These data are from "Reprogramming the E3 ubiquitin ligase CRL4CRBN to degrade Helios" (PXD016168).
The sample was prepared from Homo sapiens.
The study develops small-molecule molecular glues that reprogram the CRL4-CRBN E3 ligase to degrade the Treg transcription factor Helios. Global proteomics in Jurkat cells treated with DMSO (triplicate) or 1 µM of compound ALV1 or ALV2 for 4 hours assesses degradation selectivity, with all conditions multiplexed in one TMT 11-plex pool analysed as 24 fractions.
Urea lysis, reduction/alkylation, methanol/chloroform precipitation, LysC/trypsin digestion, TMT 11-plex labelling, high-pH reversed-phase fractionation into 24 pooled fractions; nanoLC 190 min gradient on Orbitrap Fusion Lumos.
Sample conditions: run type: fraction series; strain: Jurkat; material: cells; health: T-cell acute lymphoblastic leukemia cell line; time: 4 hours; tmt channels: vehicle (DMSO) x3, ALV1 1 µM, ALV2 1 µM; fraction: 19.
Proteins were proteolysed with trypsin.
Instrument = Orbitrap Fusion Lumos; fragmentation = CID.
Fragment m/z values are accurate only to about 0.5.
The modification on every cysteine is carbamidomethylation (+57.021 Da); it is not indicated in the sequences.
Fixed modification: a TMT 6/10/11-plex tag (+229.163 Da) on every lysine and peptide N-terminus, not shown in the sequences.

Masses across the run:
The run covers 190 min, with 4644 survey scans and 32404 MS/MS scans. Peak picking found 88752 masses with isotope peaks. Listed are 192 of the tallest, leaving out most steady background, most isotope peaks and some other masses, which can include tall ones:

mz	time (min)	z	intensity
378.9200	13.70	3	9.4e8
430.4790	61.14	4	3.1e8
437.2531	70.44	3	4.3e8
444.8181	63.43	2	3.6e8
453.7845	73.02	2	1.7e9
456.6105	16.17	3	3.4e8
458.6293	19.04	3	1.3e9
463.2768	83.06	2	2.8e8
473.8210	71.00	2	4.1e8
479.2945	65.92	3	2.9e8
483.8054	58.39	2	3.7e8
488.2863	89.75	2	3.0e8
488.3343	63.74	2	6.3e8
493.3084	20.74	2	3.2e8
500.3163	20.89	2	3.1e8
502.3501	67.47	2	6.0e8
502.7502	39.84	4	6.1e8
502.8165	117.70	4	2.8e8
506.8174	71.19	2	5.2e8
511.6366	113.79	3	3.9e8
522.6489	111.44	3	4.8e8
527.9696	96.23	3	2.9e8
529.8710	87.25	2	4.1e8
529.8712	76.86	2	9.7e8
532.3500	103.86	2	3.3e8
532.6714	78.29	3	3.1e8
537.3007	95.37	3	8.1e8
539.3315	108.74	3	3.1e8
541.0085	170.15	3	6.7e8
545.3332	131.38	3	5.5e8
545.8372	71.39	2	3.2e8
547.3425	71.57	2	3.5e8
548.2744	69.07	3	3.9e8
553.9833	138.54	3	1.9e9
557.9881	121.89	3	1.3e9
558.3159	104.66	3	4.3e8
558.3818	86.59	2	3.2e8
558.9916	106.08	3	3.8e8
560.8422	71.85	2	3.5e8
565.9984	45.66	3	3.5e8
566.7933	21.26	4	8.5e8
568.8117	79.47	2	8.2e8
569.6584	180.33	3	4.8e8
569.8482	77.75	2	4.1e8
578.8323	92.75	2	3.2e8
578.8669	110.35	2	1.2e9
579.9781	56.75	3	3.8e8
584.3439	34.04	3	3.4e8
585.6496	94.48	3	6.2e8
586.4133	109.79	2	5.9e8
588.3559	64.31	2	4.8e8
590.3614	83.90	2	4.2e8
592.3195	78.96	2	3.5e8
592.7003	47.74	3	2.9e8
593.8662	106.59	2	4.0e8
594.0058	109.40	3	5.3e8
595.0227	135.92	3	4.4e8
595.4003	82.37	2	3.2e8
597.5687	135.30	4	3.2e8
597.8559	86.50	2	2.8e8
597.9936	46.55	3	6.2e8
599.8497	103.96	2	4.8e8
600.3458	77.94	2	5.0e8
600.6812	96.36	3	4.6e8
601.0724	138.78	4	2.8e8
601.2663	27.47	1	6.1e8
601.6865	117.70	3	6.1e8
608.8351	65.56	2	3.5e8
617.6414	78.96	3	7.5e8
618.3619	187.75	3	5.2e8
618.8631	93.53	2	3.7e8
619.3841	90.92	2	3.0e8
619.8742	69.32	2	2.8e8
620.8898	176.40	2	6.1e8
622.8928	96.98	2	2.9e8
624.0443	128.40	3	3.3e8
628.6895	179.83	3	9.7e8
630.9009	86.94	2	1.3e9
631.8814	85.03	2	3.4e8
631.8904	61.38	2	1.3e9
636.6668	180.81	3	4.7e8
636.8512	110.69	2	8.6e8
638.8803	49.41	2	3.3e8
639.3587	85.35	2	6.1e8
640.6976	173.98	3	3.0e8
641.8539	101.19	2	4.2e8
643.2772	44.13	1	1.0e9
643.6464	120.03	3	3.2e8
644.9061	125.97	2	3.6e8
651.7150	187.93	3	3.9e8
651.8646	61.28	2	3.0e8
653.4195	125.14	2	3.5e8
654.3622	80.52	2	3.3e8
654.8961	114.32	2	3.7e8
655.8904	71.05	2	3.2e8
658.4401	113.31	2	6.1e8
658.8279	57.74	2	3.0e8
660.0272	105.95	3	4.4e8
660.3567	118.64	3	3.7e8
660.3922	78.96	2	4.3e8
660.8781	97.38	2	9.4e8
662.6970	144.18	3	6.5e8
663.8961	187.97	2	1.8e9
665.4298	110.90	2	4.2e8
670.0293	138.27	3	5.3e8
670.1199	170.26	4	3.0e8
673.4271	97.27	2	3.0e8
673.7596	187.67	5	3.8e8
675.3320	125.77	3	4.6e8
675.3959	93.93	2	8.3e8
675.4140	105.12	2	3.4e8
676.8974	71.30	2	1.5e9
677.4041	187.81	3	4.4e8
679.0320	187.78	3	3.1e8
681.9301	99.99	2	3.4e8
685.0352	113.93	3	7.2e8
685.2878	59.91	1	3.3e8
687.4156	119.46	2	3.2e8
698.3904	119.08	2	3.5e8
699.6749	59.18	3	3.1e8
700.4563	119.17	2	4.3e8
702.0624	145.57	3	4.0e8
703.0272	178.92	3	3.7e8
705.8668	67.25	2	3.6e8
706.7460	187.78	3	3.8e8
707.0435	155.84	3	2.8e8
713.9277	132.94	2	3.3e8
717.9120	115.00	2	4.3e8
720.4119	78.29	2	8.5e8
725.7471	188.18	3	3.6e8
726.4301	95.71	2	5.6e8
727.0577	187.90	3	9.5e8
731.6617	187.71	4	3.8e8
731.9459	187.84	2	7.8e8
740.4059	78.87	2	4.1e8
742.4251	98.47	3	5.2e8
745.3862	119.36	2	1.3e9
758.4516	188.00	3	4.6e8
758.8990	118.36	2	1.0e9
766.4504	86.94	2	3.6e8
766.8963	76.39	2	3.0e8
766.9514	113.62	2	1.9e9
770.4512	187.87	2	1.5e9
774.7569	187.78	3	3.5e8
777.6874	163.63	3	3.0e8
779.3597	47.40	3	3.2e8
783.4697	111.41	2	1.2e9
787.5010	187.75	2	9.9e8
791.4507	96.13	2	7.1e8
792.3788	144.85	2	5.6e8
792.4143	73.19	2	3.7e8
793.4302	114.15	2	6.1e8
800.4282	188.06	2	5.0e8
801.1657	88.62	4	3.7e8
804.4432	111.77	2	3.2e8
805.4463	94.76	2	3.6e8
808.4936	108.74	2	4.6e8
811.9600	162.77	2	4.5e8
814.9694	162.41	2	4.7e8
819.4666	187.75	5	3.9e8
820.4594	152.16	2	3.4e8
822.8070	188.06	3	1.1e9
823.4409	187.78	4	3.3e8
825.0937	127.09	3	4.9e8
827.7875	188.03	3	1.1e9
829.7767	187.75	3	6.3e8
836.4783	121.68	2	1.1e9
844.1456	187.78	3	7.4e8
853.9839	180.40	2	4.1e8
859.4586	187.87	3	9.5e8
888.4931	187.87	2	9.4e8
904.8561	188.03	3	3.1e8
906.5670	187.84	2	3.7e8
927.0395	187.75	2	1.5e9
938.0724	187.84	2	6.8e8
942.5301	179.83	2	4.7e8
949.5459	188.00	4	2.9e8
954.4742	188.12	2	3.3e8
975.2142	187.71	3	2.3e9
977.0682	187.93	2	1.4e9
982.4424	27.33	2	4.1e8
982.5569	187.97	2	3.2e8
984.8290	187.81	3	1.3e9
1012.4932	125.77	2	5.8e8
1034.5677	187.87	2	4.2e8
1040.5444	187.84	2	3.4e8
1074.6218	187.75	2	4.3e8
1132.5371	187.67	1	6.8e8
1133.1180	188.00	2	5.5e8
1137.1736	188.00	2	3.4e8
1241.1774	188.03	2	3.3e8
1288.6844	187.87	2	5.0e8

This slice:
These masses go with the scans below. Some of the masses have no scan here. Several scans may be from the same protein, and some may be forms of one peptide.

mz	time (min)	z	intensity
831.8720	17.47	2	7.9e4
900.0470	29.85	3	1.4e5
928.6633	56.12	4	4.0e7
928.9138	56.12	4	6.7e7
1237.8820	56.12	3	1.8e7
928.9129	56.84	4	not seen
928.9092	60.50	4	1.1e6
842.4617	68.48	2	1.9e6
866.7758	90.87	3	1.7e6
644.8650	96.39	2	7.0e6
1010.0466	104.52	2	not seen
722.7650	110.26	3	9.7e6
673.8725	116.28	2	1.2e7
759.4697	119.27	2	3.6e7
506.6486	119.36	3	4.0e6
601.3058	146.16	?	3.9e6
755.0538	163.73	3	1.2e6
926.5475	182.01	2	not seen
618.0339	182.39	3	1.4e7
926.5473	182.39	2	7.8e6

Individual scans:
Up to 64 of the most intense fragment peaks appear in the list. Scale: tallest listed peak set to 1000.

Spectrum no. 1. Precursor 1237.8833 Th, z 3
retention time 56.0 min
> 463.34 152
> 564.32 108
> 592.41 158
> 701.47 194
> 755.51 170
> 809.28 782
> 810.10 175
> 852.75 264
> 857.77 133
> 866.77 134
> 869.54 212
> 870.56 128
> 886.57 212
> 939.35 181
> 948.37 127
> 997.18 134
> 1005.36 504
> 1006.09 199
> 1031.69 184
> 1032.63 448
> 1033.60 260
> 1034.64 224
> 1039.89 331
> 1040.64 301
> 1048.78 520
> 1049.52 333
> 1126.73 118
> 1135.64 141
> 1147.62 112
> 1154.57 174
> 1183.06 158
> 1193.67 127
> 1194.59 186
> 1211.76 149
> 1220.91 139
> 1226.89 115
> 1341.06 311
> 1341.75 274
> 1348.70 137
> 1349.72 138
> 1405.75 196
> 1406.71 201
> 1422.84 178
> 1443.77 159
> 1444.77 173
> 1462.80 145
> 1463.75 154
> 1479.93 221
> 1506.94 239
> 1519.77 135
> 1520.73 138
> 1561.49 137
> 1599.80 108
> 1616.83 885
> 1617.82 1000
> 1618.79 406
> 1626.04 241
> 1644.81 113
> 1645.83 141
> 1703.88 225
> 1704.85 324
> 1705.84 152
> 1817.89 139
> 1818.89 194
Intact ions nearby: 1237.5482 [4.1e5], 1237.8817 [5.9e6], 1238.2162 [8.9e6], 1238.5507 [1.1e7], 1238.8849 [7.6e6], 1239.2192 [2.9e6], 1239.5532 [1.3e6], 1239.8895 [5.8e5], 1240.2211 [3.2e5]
Proposed peptide: GYNHGQGSYSYSNSYNSPGGGGGSDYNYESK, 0.99
Protein: Interleukin enhancer-binding factor 3 (ILF3, Q12906)
Labelled peaks:
463.34: y2
564.32: b3
592.41: y3
701.47: b4
755.51: y4
809.28: y14 2+
852.75: y15 2+
869.54: y5
870.56: y5 isotope
886.57: b6
948.37: b15 2+
1005.36: b16 2+
1032.63: y6
1033.60: y6 isotope
1048.78: b17 2+
1147.62: y7
1193.67: b9
1341.06: b25 2+
1341.75: y23 2+
1348.70: y10
1349.72: y10 isotope
1405.75: y11
1406.71: y11 isotope
1443.77: b11
1444.77: y12-H2O
1462.80: y12
1463.75: y12 isotope
1519.77: y13
1520.73: y13 isotope
1599.80: y14-NH3
1616.83: y14
1617.82: y14 isotope
1644.81: b13
1645.83: b13 isotope
1703.88: y15
1817.89: y16
1818.89: y16 isotope

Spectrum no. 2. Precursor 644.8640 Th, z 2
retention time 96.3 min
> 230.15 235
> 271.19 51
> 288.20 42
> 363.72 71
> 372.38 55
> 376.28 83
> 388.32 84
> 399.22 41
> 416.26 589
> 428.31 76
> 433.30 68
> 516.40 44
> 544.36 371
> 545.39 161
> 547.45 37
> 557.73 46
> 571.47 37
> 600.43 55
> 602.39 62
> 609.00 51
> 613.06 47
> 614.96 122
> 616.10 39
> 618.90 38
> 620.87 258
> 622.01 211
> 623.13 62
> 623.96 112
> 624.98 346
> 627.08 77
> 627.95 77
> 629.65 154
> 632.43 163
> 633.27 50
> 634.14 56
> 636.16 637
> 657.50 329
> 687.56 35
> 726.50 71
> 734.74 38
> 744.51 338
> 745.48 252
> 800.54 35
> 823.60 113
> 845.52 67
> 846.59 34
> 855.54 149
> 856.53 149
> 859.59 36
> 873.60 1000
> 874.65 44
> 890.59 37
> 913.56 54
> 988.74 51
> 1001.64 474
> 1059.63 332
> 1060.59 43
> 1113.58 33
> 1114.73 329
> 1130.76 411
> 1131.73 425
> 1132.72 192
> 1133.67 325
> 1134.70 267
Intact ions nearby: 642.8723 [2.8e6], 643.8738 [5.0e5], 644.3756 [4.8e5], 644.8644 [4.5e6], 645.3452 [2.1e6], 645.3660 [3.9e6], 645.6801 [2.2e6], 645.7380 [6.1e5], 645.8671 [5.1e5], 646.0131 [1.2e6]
Proposed peptide: WQLSEQLR, 0.99
Protein: Rho GTPase-activating protein 4 (ARHGAP4, P98171)
Labelled peaks:
271.19: y2-NH3
288.20: y2
388.32: a1
399.22: y3-NH3
416.26: y3 or b1
516.40: a2
544.36: b2
545.39: y4
632.43: y5
633.27: y5 isotope
636.16: p-H2O 2+
657.50: b3
726.50: b4-H2O
744.51: b4
745.48: y6
845.52: a5
855.54: b5-H2O or y7-H2O
856.53: b5-NH3 or y7-NH3
873.60: y7
874.65: y7 isotope
1001.64: b6
1114.73: b7

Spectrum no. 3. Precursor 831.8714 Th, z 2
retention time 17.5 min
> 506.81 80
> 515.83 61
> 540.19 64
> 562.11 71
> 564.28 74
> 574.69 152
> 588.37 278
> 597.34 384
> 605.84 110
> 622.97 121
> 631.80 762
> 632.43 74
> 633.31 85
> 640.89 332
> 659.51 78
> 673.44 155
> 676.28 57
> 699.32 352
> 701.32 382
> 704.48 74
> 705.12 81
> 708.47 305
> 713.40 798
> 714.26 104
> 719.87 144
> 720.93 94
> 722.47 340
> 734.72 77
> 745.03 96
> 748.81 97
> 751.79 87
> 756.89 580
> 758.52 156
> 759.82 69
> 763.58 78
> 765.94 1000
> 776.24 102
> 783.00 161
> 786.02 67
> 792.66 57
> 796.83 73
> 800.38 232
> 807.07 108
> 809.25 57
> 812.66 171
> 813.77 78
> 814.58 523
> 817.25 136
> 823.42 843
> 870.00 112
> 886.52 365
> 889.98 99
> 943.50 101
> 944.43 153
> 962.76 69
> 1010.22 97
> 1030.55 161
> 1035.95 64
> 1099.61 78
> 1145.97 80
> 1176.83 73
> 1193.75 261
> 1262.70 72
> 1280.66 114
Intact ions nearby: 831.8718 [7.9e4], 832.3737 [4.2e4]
Relative to scan 1, this peptide measures about 2048.90 Da lighter. Shared peaks include that scan's b3, b4, b6 and b9.
Proposed peptide: GYNHGQGSYSYSN, 0.99
Protein: Interleukin enhancer-binding factor 3 (ILF3, Q12906)
Labelled peaks:
564.28: b3
597.34: b9 2+
633.31: y5
640.89: b10 2+
673.44: a4
701.32: b4
722.47: b11 2+
758.52: b5
765.94: b12 2+
886.52: b6
943.50: b7
944.43: y9-H2O
1030.55: b8
1099.61: y10
1193.75: b9
1262.70: b10-H2O
1280.66: b10

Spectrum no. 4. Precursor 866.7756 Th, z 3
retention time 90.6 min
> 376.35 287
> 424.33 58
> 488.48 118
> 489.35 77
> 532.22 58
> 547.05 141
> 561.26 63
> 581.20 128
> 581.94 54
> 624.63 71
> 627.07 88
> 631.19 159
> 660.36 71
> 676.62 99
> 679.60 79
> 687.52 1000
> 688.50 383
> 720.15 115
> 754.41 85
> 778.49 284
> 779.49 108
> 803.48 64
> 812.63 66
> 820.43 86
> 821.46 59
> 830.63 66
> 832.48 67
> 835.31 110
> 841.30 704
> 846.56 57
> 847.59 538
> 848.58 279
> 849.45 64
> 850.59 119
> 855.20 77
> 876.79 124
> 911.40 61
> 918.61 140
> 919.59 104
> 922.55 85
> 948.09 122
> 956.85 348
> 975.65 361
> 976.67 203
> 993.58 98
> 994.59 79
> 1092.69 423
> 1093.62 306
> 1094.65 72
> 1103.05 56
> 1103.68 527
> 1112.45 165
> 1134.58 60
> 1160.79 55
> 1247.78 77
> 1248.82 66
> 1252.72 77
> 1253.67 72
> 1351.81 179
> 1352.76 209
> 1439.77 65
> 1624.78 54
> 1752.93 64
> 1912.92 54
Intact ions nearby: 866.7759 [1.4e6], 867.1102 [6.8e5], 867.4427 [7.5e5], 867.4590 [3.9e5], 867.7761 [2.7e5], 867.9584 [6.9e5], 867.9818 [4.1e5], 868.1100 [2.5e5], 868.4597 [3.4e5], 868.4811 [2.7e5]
Proposed peptide: STCTVGSAVCVSGQGACPTIK, 0.99
Protein: F-box only protein 11 (FBXO11, Q86XK2)
Labelled peaks:
376.35: y1
424.33: y5 2+
488.48: y7 2+
547.05: b9 2+
581.20: y9 2+
624.63: y10 2+
627.07: b10 2+
676.62: b11 2+
679.60: b4
687.52: y4
688.50: y4 isotope
720.15: b12 2+
778.49: b5
779.49: b5 isotope
812.63: b14 2+
841.30: b15 2+
847.59: y5
848.58: y5 isotope
876.79: b16 2+
918.61: y6
919.59: y6 isotope
922.55: b7
956.85: b17 2+
975.65: y7
976.67: y7 isotope
993.58: b8
994.59: b8 isotope
1092.69: b9
1093.62: b9 isotope
1103.05: b20-H2O 2+
1103.68: y8
1112.45: b20 2+
1160.79: y9
1247.78: y10
1248.82: y10 isotope
1252.72: b10
1253.67: b10 isotope
1351.81: b11

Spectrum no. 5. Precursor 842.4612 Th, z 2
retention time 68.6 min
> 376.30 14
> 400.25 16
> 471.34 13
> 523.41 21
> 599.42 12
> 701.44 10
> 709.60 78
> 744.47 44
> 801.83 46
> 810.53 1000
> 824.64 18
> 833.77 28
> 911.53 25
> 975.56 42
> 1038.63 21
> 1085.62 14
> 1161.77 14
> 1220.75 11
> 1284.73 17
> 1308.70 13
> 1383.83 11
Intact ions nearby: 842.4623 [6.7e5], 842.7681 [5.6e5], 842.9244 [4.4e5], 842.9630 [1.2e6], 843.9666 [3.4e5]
Proposed peptide: AVAQNM[+15.9949]DSVFK, 0.99
Protein: Rho GTPase-activating protein 4 (ARHGAP4, P98171)
Labelled peaks:
376.30: y1
471.34: b3
523.41: y2
599.42: b4
709.60: y4
833.77: p-H2O 2+
975.56: b7
1308.70: b10

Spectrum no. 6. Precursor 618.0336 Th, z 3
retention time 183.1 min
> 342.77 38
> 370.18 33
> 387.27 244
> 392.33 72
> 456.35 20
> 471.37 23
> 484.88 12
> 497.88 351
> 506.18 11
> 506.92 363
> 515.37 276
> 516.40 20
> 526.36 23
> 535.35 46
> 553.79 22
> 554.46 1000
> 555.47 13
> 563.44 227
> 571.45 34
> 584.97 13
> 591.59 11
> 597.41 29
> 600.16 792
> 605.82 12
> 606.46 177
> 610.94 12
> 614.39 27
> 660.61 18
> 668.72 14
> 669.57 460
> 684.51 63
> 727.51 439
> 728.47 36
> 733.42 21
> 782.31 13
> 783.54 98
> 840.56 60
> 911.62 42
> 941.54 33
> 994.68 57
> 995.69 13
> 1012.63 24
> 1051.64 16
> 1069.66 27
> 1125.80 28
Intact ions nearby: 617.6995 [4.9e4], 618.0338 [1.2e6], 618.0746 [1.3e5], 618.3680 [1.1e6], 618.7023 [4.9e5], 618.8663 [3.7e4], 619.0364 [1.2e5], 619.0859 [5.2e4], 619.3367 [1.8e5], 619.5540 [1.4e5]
Proposed peptide: VNQLVQTLIVQPDR, 0.99
Protein: Rho GTPase-activating protein 4 (ARHGAP4, P98171)
Labelled peaks:
370.18: y3-NH3
387.27: y3
471.37: y8 2+
497.88: b7-H2O 2+
506.92: b7 2+
515.37: y4
516.40: y4 isotope
526.36: y9-H2O 2+
535.35: y9 2+
554.46: b8-H2O 2+ or b3-NH3
563.44: b8 2+
571.45: b3
597.41: y5-NH3
614.39: y5
669.57: b10 2+
684.51: b4
727.51: y6
728.47: y6 isotope
783.54: b5
840.56: y7
911.62: b6
941.54: y8
994.68: b7-H2O
995.69: b7-H2O isotope
1012.63: b7
1069.66: y9
1125.80: b8

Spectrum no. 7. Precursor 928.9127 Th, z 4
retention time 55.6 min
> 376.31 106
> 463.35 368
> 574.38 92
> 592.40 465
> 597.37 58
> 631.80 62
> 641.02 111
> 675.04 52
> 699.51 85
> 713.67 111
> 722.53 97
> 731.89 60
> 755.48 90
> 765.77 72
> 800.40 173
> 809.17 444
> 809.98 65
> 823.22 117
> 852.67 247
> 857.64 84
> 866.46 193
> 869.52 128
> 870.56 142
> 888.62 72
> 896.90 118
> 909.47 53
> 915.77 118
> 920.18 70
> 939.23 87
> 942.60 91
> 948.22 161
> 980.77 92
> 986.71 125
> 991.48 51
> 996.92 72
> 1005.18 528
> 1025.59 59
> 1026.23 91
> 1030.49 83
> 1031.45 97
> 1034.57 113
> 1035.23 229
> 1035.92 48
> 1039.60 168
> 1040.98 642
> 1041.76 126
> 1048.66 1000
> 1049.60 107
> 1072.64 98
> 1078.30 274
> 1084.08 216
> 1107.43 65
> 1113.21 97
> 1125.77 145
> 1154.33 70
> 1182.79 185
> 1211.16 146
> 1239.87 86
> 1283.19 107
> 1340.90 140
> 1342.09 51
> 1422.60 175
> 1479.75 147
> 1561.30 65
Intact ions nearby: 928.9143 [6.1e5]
Proposed peptide: GYNHGQGSYSYSNSYNSPGGGGGSDYNYESK via the M+1 peak, 0.50 or GYNHGQGSYSYSNSYN[+0.9840]SPGGGGGSDYNYESK, 0.15 or GYNHGQGSYSYSN[+0.9840]SYNSPGGGGGSDYNYESK, 0.15
Protein: Interleukin enhancer-binding factor 3 (ILF3, Q12906), if the peptide is right
Labelled peaks for the first candidate:
376.31: y1
463.35: y2
574.38: y3-H2O or y7 2+
592.40: y3
597.37: b9 2+
641.02: b10 2+
675.04: y10 2+
722.53: b11 2+
731.89: y12 2+
755.48: y4
765.77: b12 2+
809.17: y14 2+
823.22: b13 2+
852.67: y15 2+
866.46: b14 2+
869.52: y5
909.47: y16 2+
939.23: b15-H2O 2+
948.22: b15 2+
1005.18: b16 2+
1025.59: y18-H2O 2+
1030.49: b8
1034.57: y18 2+
1039.60: b17-H2O 2+
1048.66: b17 2+
1125.77: b19 2+
1154.33: b20 2+
1182.79: b21 2+
1211.16: b22 2+
1239.87: b23 2+
1283.19: b24 2+
1340.90: b25 2+

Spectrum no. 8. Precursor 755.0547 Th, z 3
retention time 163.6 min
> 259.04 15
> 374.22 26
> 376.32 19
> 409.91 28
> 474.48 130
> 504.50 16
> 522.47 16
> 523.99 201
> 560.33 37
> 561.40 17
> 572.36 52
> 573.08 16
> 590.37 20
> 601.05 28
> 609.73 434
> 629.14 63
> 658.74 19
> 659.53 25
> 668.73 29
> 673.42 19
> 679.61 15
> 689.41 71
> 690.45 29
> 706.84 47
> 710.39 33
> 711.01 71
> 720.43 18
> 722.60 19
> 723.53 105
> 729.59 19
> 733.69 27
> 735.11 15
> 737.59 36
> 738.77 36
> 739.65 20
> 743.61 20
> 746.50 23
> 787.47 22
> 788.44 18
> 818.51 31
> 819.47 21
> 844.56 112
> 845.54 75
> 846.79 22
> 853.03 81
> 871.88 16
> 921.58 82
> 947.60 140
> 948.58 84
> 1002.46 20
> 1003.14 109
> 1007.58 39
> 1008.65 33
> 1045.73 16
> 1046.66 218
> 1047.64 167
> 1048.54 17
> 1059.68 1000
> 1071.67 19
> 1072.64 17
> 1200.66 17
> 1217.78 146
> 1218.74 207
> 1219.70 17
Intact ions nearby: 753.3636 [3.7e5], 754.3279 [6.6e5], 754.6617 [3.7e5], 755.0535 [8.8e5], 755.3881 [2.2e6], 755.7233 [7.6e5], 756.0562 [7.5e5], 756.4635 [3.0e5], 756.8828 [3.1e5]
Proposed peptide: SGESVEEVPLYGNLHYLQ, 0.99
Protein: Signaling threshold-regulating transmembrane adapter 1 (SIT1, Q9Y3P8)
Labelled peaks:
374.22: b2
474.48: b7 2+
523.99: b8 2+
560.33: y4
561.40: y4 isotope
590.37: b4
609.73: y10 2+
629.14: b10 2+
689.41: b5
690.45: b5 isotope
710.39: b11 2+
723.53: y12 2+
787.47: y6
818.51: b6
819.47: b6 isotope
844.56: y7
845.54: y7 isotope
947.60: b7
948.58: b7 isotope
1007.58: y8
1046.66: b8
1047.64: b8 isotope
1217.78: y10

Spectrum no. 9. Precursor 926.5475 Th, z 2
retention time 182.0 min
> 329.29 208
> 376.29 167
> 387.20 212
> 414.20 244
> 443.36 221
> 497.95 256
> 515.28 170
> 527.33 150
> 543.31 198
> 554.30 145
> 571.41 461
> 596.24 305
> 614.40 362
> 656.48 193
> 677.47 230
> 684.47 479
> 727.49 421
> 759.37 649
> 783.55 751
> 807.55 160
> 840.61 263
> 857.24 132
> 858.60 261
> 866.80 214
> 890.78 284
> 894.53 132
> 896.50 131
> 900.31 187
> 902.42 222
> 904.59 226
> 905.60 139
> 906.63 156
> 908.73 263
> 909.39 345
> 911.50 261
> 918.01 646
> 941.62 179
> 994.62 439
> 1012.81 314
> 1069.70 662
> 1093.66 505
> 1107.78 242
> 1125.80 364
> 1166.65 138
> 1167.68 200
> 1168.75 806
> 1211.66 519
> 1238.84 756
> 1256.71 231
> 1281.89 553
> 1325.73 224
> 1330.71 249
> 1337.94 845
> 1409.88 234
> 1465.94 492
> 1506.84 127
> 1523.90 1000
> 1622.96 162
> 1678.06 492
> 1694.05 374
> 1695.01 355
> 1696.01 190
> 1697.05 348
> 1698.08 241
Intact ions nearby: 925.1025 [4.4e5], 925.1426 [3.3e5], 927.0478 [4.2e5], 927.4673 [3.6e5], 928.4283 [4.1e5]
The same neutral mass as scan 6, in a different charge state. The peaks in common include that scan's b8, y3, y4, y5, y6, y7, y8 and y9.
Proposed peptide: VNQLVQTLIVQPDR, 0.99
Protein: Rho GTPase-activating protein 4 (ARHGAP4, P98171)
Labelled peaks:
329.29: b1
387.20: y3
443.36: b2
515.28: y4
543.31: a3
554.30: b3-NH3
571.41: b3
614.40: y5
656.48: a4
684.47: b4
727.49: y6
783.55: b5
840.61: y7
894.53: b6-NH3
911.50: b6
918.01: p-H2O 2+
941.62: y8
994.62: b7-H2O
1012.81: b7
1069.70: y9
1107.78: b8-H2O
1125.80: b8
1168.75: y10
1238.84: b9
1281.89: y11
1337.94: b10
1409.88: y12
1465.94: b11
1506.84: y13-NH3
1523.90: y13
1678.06: b13

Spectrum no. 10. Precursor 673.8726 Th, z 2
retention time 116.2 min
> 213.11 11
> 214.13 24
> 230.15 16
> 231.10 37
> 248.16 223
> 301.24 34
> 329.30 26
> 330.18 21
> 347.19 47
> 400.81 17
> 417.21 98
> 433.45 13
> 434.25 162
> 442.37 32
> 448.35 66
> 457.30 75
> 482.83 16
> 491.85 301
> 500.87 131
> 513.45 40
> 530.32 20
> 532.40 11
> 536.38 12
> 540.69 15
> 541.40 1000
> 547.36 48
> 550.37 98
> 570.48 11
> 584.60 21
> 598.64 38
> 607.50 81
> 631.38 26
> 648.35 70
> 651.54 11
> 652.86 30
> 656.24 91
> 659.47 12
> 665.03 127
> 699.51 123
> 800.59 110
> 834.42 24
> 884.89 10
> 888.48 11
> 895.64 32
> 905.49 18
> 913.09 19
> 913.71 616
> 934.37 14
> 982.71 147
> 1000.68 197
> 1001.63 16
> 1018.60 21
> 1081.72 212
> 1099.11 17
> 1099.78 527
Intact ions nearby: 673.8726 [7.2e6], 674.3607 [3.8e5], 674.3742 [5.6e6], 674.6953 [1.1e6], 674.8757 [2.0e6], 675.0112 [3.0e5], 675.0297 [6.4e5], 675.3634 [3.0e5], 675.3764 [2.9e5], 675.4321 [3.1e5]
Proposed peptide: VLAGETLSVND, 0.99
Protein: Interleukin enhancer-binding factor 3 (ILF3, Q12906)
Labelled peaks:
231.10: y2-NH3
248.16: y2
301.24: a1
329.30: b1
347.19: y3
417.21: y4-NH3
434.25: y4
442.37: b2
513.45: b3
530.32: y5-NH3
547.36: y5
570.48: b4
631.38: y6-NH3
648.35: y6
665.03: p-H2O 2+
699.51: b5
800.59: b6
834.42: y8
895.64: b7-H2O
913.71: b7
982.71: b8-H2O
1000.68: b8
1018.60: y10
1081.72: b9-H2O
1099.78: b9

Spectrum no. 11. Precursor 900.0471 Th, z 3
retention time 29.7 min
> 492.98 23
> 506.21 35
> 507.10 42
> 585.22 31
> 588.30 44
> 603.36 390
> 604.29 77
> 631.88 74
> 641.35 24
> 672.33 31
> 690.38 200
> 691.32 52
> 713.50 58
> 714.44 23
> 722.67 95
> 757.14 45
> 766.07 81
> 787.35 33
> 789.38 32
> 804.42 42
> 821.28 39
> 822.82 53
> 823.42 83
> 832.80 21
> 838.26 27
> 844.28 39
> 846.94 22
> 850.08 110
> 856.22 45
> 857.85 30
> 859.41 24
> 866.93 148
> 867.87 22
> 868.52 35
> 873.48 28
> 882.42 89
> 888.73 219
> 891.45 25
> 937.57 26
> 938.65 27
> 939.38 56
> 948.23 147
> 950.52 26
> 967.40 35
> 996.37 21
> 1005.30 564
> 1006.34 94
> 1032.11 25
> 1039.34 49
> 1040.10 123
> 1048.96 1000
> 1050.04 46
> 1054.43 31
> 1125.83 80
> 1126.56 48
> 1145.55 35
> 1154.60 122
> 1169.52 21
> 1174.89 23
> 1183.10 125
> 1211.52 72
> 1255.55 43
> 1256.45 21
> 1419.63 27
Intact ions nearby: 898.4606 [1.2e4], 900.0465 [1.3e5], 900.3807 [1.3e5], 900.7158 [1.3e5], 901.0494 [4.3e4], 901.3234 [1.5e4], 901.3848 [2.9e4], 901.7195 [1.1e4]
Against scan 1, this peptide measures about 1013.51 Da lighter. The peaks in common include scan 1's b15 2+ and b16 2+. Moved by the same mass: that scan's y13 to 506.21 (y7 here), y14 to 603.36 (y8 here), y15 to 690.38 (y9 here), y16 to 804.42 (y10 here).
Proposed peptide: GYNHGQGSYSYSNSYNSPGGGGGSD, 0.90
Protein: Interleukin enhancer-binding factor 3 (ILF3, Q12906)
Labelled peaks:
506.21: y7
585.22: y8-H2O
603.36: y8
604.29: y8 isotope
672.33: y9-H2O
690.38: y9
691.32: y9 isotope
722.67: b11 2+
766.07: b12 2+
804.42: y10
822.82: b13 2+
868.52: b6-H2O
948.23: b15 2+
967.40: y11
1005.30: b16 2+
1054.43: y12
1255.55: y14
1256.45: y14 isotope

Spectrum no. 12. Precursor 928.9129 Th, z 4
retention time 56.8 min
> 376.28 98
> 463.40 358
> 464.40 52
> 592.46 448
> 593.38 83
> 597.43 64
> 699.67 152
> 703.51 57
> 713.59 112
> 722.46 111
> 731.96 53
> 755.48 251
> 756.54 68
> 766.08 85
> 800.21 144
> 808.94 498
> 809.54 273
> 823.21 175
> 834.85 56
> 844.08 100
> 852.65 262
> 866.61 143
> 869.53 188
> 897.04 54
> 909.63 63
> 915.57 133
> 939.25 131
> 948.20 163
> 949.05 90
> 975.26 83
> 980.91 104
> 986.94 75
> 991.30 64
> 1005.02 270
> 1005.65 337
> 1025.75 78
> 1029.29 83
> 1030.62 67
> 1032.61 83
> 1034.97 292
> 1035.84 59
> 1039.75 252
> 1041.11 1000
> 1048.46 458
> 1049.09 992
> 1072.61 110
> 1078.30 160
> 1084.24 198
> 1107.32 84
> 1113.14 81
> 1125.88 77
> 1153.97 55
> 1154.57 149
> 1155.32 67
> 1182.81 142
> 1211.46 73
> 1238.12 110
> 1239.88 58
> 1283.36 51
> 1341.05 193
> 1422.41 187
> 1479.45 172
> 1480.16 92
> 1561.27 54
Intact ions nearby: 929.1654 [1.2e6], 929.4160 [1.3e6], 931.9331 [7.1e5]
Proposed peptide: GYNHGQGSYSYSNSYN[+0.9840]SPGGGGGSDYNYESK, 0.30 or GYNHGQGSYSYSN[+0.9840]SYNSPGGGGGSDYNYESK, 0.25 or GYNHGQGSYSYSNSYNSPGGGGGSDYNYESK via the M+1 peak, 0.25
Protein: Interleukin enhancer-binding factor 3 (ILF3, Q12906)
Labelled peaks for the first candidate:
376.28: y1
463.40: y2
464.40: y2 isotope
592.46: y3
593.38: y3 isotope
597.43: b9 2+
703.51: y11 2+
722.46: b11 2+
731.96: y12 2+
755.48: y4
756.54: y4 isotope
766.08: b12 2+
808.94: y14 2+
823.21: b13 2+
852.65: y15 2+
866.61: b14 2+
869.53: y5
915.57: a7
939.25: b15-H2O 2+
948.20: b15 2+
1005.65: b16 2+
1030.62: b8
1032.61: y6
1034.97: y18 2+
1049.09: b17 2+
1154.57: b20 2+
1211.46: b22 2+
1341.05: b25 2+
1561.27: b28 2+

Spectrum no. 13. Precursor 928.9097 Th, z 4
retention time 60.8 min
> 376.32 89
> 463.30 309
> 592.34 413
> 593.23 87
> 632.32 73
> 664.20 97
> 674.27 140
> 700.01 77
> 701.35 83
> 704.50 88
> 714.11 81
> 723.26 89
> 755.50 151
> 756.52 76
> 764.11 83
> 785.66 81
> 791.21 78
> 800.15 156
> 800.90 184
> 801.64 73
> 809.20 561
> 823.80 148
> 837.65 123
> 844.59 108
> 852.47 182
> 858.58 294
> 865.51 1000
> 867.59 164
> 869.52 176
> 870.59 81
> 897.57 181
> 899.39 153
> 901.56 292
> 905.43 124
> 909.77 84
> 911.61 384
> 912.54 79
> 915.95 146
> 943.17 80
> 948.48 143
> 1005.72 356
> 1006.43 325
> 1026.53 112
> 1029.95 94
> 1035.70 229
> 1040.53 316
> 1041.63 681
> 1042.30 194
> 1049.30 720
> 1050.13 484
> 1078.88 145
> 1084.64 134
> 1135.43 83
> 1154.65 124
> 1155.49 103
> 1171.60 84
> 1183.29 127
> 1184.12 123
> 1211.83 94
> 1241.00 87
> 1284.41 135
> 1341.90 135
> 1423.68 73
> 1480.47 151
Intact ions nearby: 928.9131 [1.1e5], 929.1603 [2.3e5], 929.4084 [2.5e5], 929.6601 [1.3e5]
Compared with scan 1, the neutral mass is about 0.98 Da heavier. Recurring here: scan 1's b4, b15 2+, b16 2+, y2, y3, y4, y5 and y14 2+.
Proposed peptide: GYNHGQGSYSYSN[+0.9840]SYNSPGGGGGSDYNYESK, 0.60 or GYNHGQ[+0.9840]GSYSYSNSYNSPGGGGGSDYNYESK, 0.15 or GYN[+0.9840]HGQGSYSYSNSYNSPGGGGGSDYNYESK, 0.15 or GYNHGQGSYSYSNSYN[+0.9840]SPGGGGGSDYNYESK, 0.10
Protein: Interleukin enhancer-binding factor 3 (ILF3, Q12906)
Labelled peaks for the first candidate:
376.32: y1
463.30: y2
592.34: y3
593.23: y3 isotope
701.35: b4
755.50: y4
756.52: y4 isotope
809.20: y14 2+
852.47: y15 2+ or y5-NH3
869.52: y5
870.59: y5 isotope
909.77: y16 2+
948.48: b15 2+
1005.72: b16 2+
1049.30: b17 2+
1135.43: y20 2+
1154.65: b20 2+
1183.29: b21 2+
1211.83: b22 2+

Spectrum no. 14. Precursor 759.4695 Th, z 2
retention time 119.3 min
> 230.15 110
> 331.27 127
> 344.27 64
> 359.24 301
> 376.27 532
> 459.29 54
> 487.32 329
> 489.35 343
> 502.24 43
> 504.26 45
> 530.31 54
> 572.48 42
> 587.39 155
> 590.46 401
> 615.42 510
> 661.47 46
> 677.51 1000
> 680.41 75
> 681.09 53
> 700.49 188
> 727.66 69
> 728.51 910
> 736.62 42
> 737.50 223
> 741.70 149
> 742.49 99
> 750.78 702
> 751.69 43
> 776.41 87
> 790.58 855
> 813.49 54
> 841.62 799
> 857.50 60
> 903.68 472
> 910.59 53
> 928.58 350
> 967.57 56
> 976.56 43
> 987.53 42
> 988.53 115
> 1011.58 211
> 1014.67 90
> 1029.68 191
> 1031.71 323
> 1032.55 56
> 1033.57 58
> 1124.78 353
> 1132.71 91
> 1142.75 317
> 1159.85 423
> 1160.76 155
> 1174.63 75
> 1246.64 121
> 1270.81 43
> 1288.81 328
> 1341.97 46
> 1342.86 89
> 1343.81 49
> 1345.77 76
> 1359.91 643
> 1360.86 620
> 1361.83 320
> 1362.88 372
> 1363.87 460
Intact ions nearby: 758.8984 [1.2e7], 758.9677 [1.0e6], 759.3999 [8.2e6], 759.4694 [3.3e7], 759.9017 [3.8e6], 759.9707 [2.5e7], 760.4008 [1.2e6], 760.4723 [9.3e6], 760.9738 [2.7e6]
Proposed peptide: EQQLLSTLK, 0.99
Protein: Chromosome-associated kinesin KIF4A (KIF4A, O95239)
Labelled peaks:
331.27: a1
359.24: b1
376.27: y1
459.29: a2
487.32: b2
489.35: y2
572.48: y3-H2O
587.39: a3
590.46: y3
615.42: b3
677.51: y4
700.49: a4
728.51: b4
750.78: p-H2O 2+
790.58: y5
813.49: a5
841.62: b5
903.68: y6
910.59: b6-H2O
928.58: b6
1011.58: b7-H2O
1014.67: y7-NH3
1029.68: b7
1031.71: y7
1032.55: y7 isotope
1142.75: b8
1159.85: y8
1160.76: y8 isotope

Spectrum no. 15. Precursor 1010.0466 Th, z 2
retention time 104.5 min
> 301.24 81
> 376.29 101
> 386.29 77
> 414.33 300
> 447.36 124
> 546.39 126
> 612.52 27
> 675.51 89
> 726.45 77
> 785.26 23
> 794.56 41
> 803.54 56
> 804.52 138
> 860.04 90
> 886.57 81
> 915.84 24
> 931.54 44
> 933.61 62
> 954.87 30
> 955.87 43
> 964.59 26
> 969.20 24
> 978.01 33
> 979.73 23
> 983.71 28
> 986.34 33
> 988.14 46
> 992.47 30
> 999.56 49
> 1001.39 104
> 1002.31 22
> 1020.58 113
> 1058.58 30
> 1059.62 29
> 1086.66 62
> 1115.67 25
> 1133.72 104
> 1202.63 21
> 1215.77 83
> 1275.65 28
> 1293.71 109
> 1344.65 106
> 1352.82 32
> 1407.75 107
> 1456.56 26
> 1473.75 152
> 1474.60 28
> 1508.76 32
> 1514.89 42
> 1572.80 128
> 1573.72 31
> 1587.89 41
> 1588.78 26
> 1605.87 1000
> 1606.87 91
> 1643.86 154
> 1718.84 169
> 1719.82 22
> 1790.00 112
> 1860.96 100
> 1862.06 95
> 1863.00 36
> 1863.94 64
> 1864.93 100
Proposed peptide: ALPTNCLSEEEVAK, 0.99
Protein: Ataxin-7-like protein 2 (ATXN7L2, Q5T6C5)
Labelled peaks:
301.24: b1
376.29: y1
386.29: a2
414.33: b2
447.36: y2
546.39: y3
612.52: b4
675.51: y4
726.45: b5
794.56: y12-H2O 2+
803.54: y12 2+
804.52: y5
860.04: y13 2+
886.57: b6
933.61: y6
999.56: b7
1001.39: p-H2O 2+
1020.58: y7
1058.58: a8
1086.66: b8
1115.67: y8-H2O
1133.72: y8
1215.77: b9
1275.65: y9-H2O
1293.71: y9
1344.65: b10
1407.75: y10
1473.75: b11
1474.60: b11 isotope
1508.76: y11
1572.80: b12
1573.72: b12 isotope
1587.89: y12-H2O
1605.87: y12
1606.87: y12 isotope
1643.86: b13
1718.84: y13
1719.82: y13 isotope

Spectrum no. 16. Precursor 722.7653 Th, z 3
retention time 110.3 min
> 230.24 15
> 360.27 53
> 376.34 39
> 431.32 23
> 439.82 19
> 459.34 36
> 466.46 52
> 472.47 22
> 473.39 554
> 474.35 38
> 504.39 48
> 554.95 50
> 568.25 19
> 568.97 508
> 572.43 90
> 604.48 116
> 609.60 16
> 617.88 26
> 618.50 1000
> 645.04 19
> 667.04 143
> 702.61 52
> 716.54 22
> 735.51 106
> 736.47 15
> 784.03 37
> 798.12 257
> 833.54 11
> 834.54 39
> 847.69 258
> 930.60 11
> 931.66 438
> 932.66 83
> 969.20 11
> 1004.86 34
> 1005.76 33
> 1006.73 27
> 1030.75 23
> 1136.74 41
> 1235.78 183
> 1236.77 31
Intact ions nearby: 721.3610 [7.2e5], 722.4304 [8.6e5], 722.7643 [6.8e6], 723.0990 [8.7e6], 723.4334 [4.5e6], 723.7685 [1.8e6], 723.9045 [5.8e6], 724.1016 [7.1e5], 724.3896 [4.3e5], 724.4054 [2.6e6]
Proposed peptide: KYQEEVPVYVPK, 0.99
Protein: Centromere/kinetochore protein zw10 homolog (ZW10, O43264)
Labelled peaks:
376.34: y1
466.46: y6 2+
473.39: y2
474.35: y2 isotope
504.39: b4 2+
568.97: b5 2+
572.43: y3
618.50: b6 2+
667.04: b7 2+
716.54: b8 2+
735.51: y4
736.47: y4 isotope
798.12: b9 2+
834.54: y5
847.69: b10 2+
931.66: y6
932.66: y6 isotope
1030.75: y7
1136.74: b5
1235.78: b6
1236.77: b6 isotope

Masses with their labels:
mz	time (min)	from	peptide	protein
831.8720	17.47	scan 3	GYNHGQGSYSYSN	ILF3
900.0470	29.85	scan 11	GYNHGQGSYSYSNSYNSPGGGGGSD	ILF3
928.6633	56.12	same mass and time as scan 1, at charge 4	GYNHGQGSYSYSNSYNSPGGGGGSDYNYESK	ILF3
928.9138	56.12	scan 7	GYNHGQGSYSYSNSYNSPGGGGGSDYNYESK via the M+1 peak (uncertain)	ILF3, if the peptide is right
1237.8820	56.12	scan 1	GYNHGQGSYSYSNSYNSPGGGGGSDYNYESK	ILF3
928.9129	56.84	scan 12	GYNHGQGSYSYSNSYN[+0.9840]SPGGGGGSDYNYESK (modification uncertain)	ILF3
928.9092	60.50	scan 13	GYNHGQGSYSYSN[+0.9840]SYNSPGGGGGSDYNYESK (site uncertain)	ILF3
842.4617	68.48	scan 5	AVAQNM[+15.9949]DSVFK	ARHGAP4
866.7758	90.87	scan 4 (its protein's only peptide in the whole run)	STCTVGSAVCVSGQGACPTIK	FBXO11 (rests on one peptide)
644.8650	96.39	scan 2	WQLSEQLR	ARHGAP4
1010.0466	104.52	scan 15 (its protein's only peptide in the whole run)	ALPTNCLSEEEVAK	ATXN7L2 (rests on one peptide)
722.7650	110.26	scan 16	KYQEEVPVYVPK	ZW10
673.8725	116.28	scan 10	VLAGETLSVND	ILF3
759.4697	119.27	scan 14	EQQLLSTLK	KIF4A
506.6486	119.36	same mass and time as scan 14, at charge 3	EQQLLSTLK	KIF4A
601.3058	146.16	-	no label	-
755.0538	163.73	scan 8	SGESVEEVPLYGNLHYLQ	SIT1
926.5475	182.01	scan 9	VNQLVQTLIVQPDR	ARHGAP4
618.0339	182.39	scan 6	VNQLVQTLIVQPDR	ARHGAP4
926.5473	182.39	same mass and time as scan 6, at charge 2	VNQLVQTLIVQPDR	ARHGAP4

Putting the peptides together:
- Scans 1, 3, 10, 11, 12 and 13: 4 peptides of Interleukin enhancer-binding factor 3 (ILF3, Q12906). These scans cover residues 183-193 and 776-806 of its 894 residues. Scan 7 may belong here too.
- Scans 2, 5, 6 and 9: 3 peptides of Rho GTPase-activating protein 4 (ARHGAP4, P98171). These scans cover residues 26-33, 680-693 and 870-880 of its 946 residues.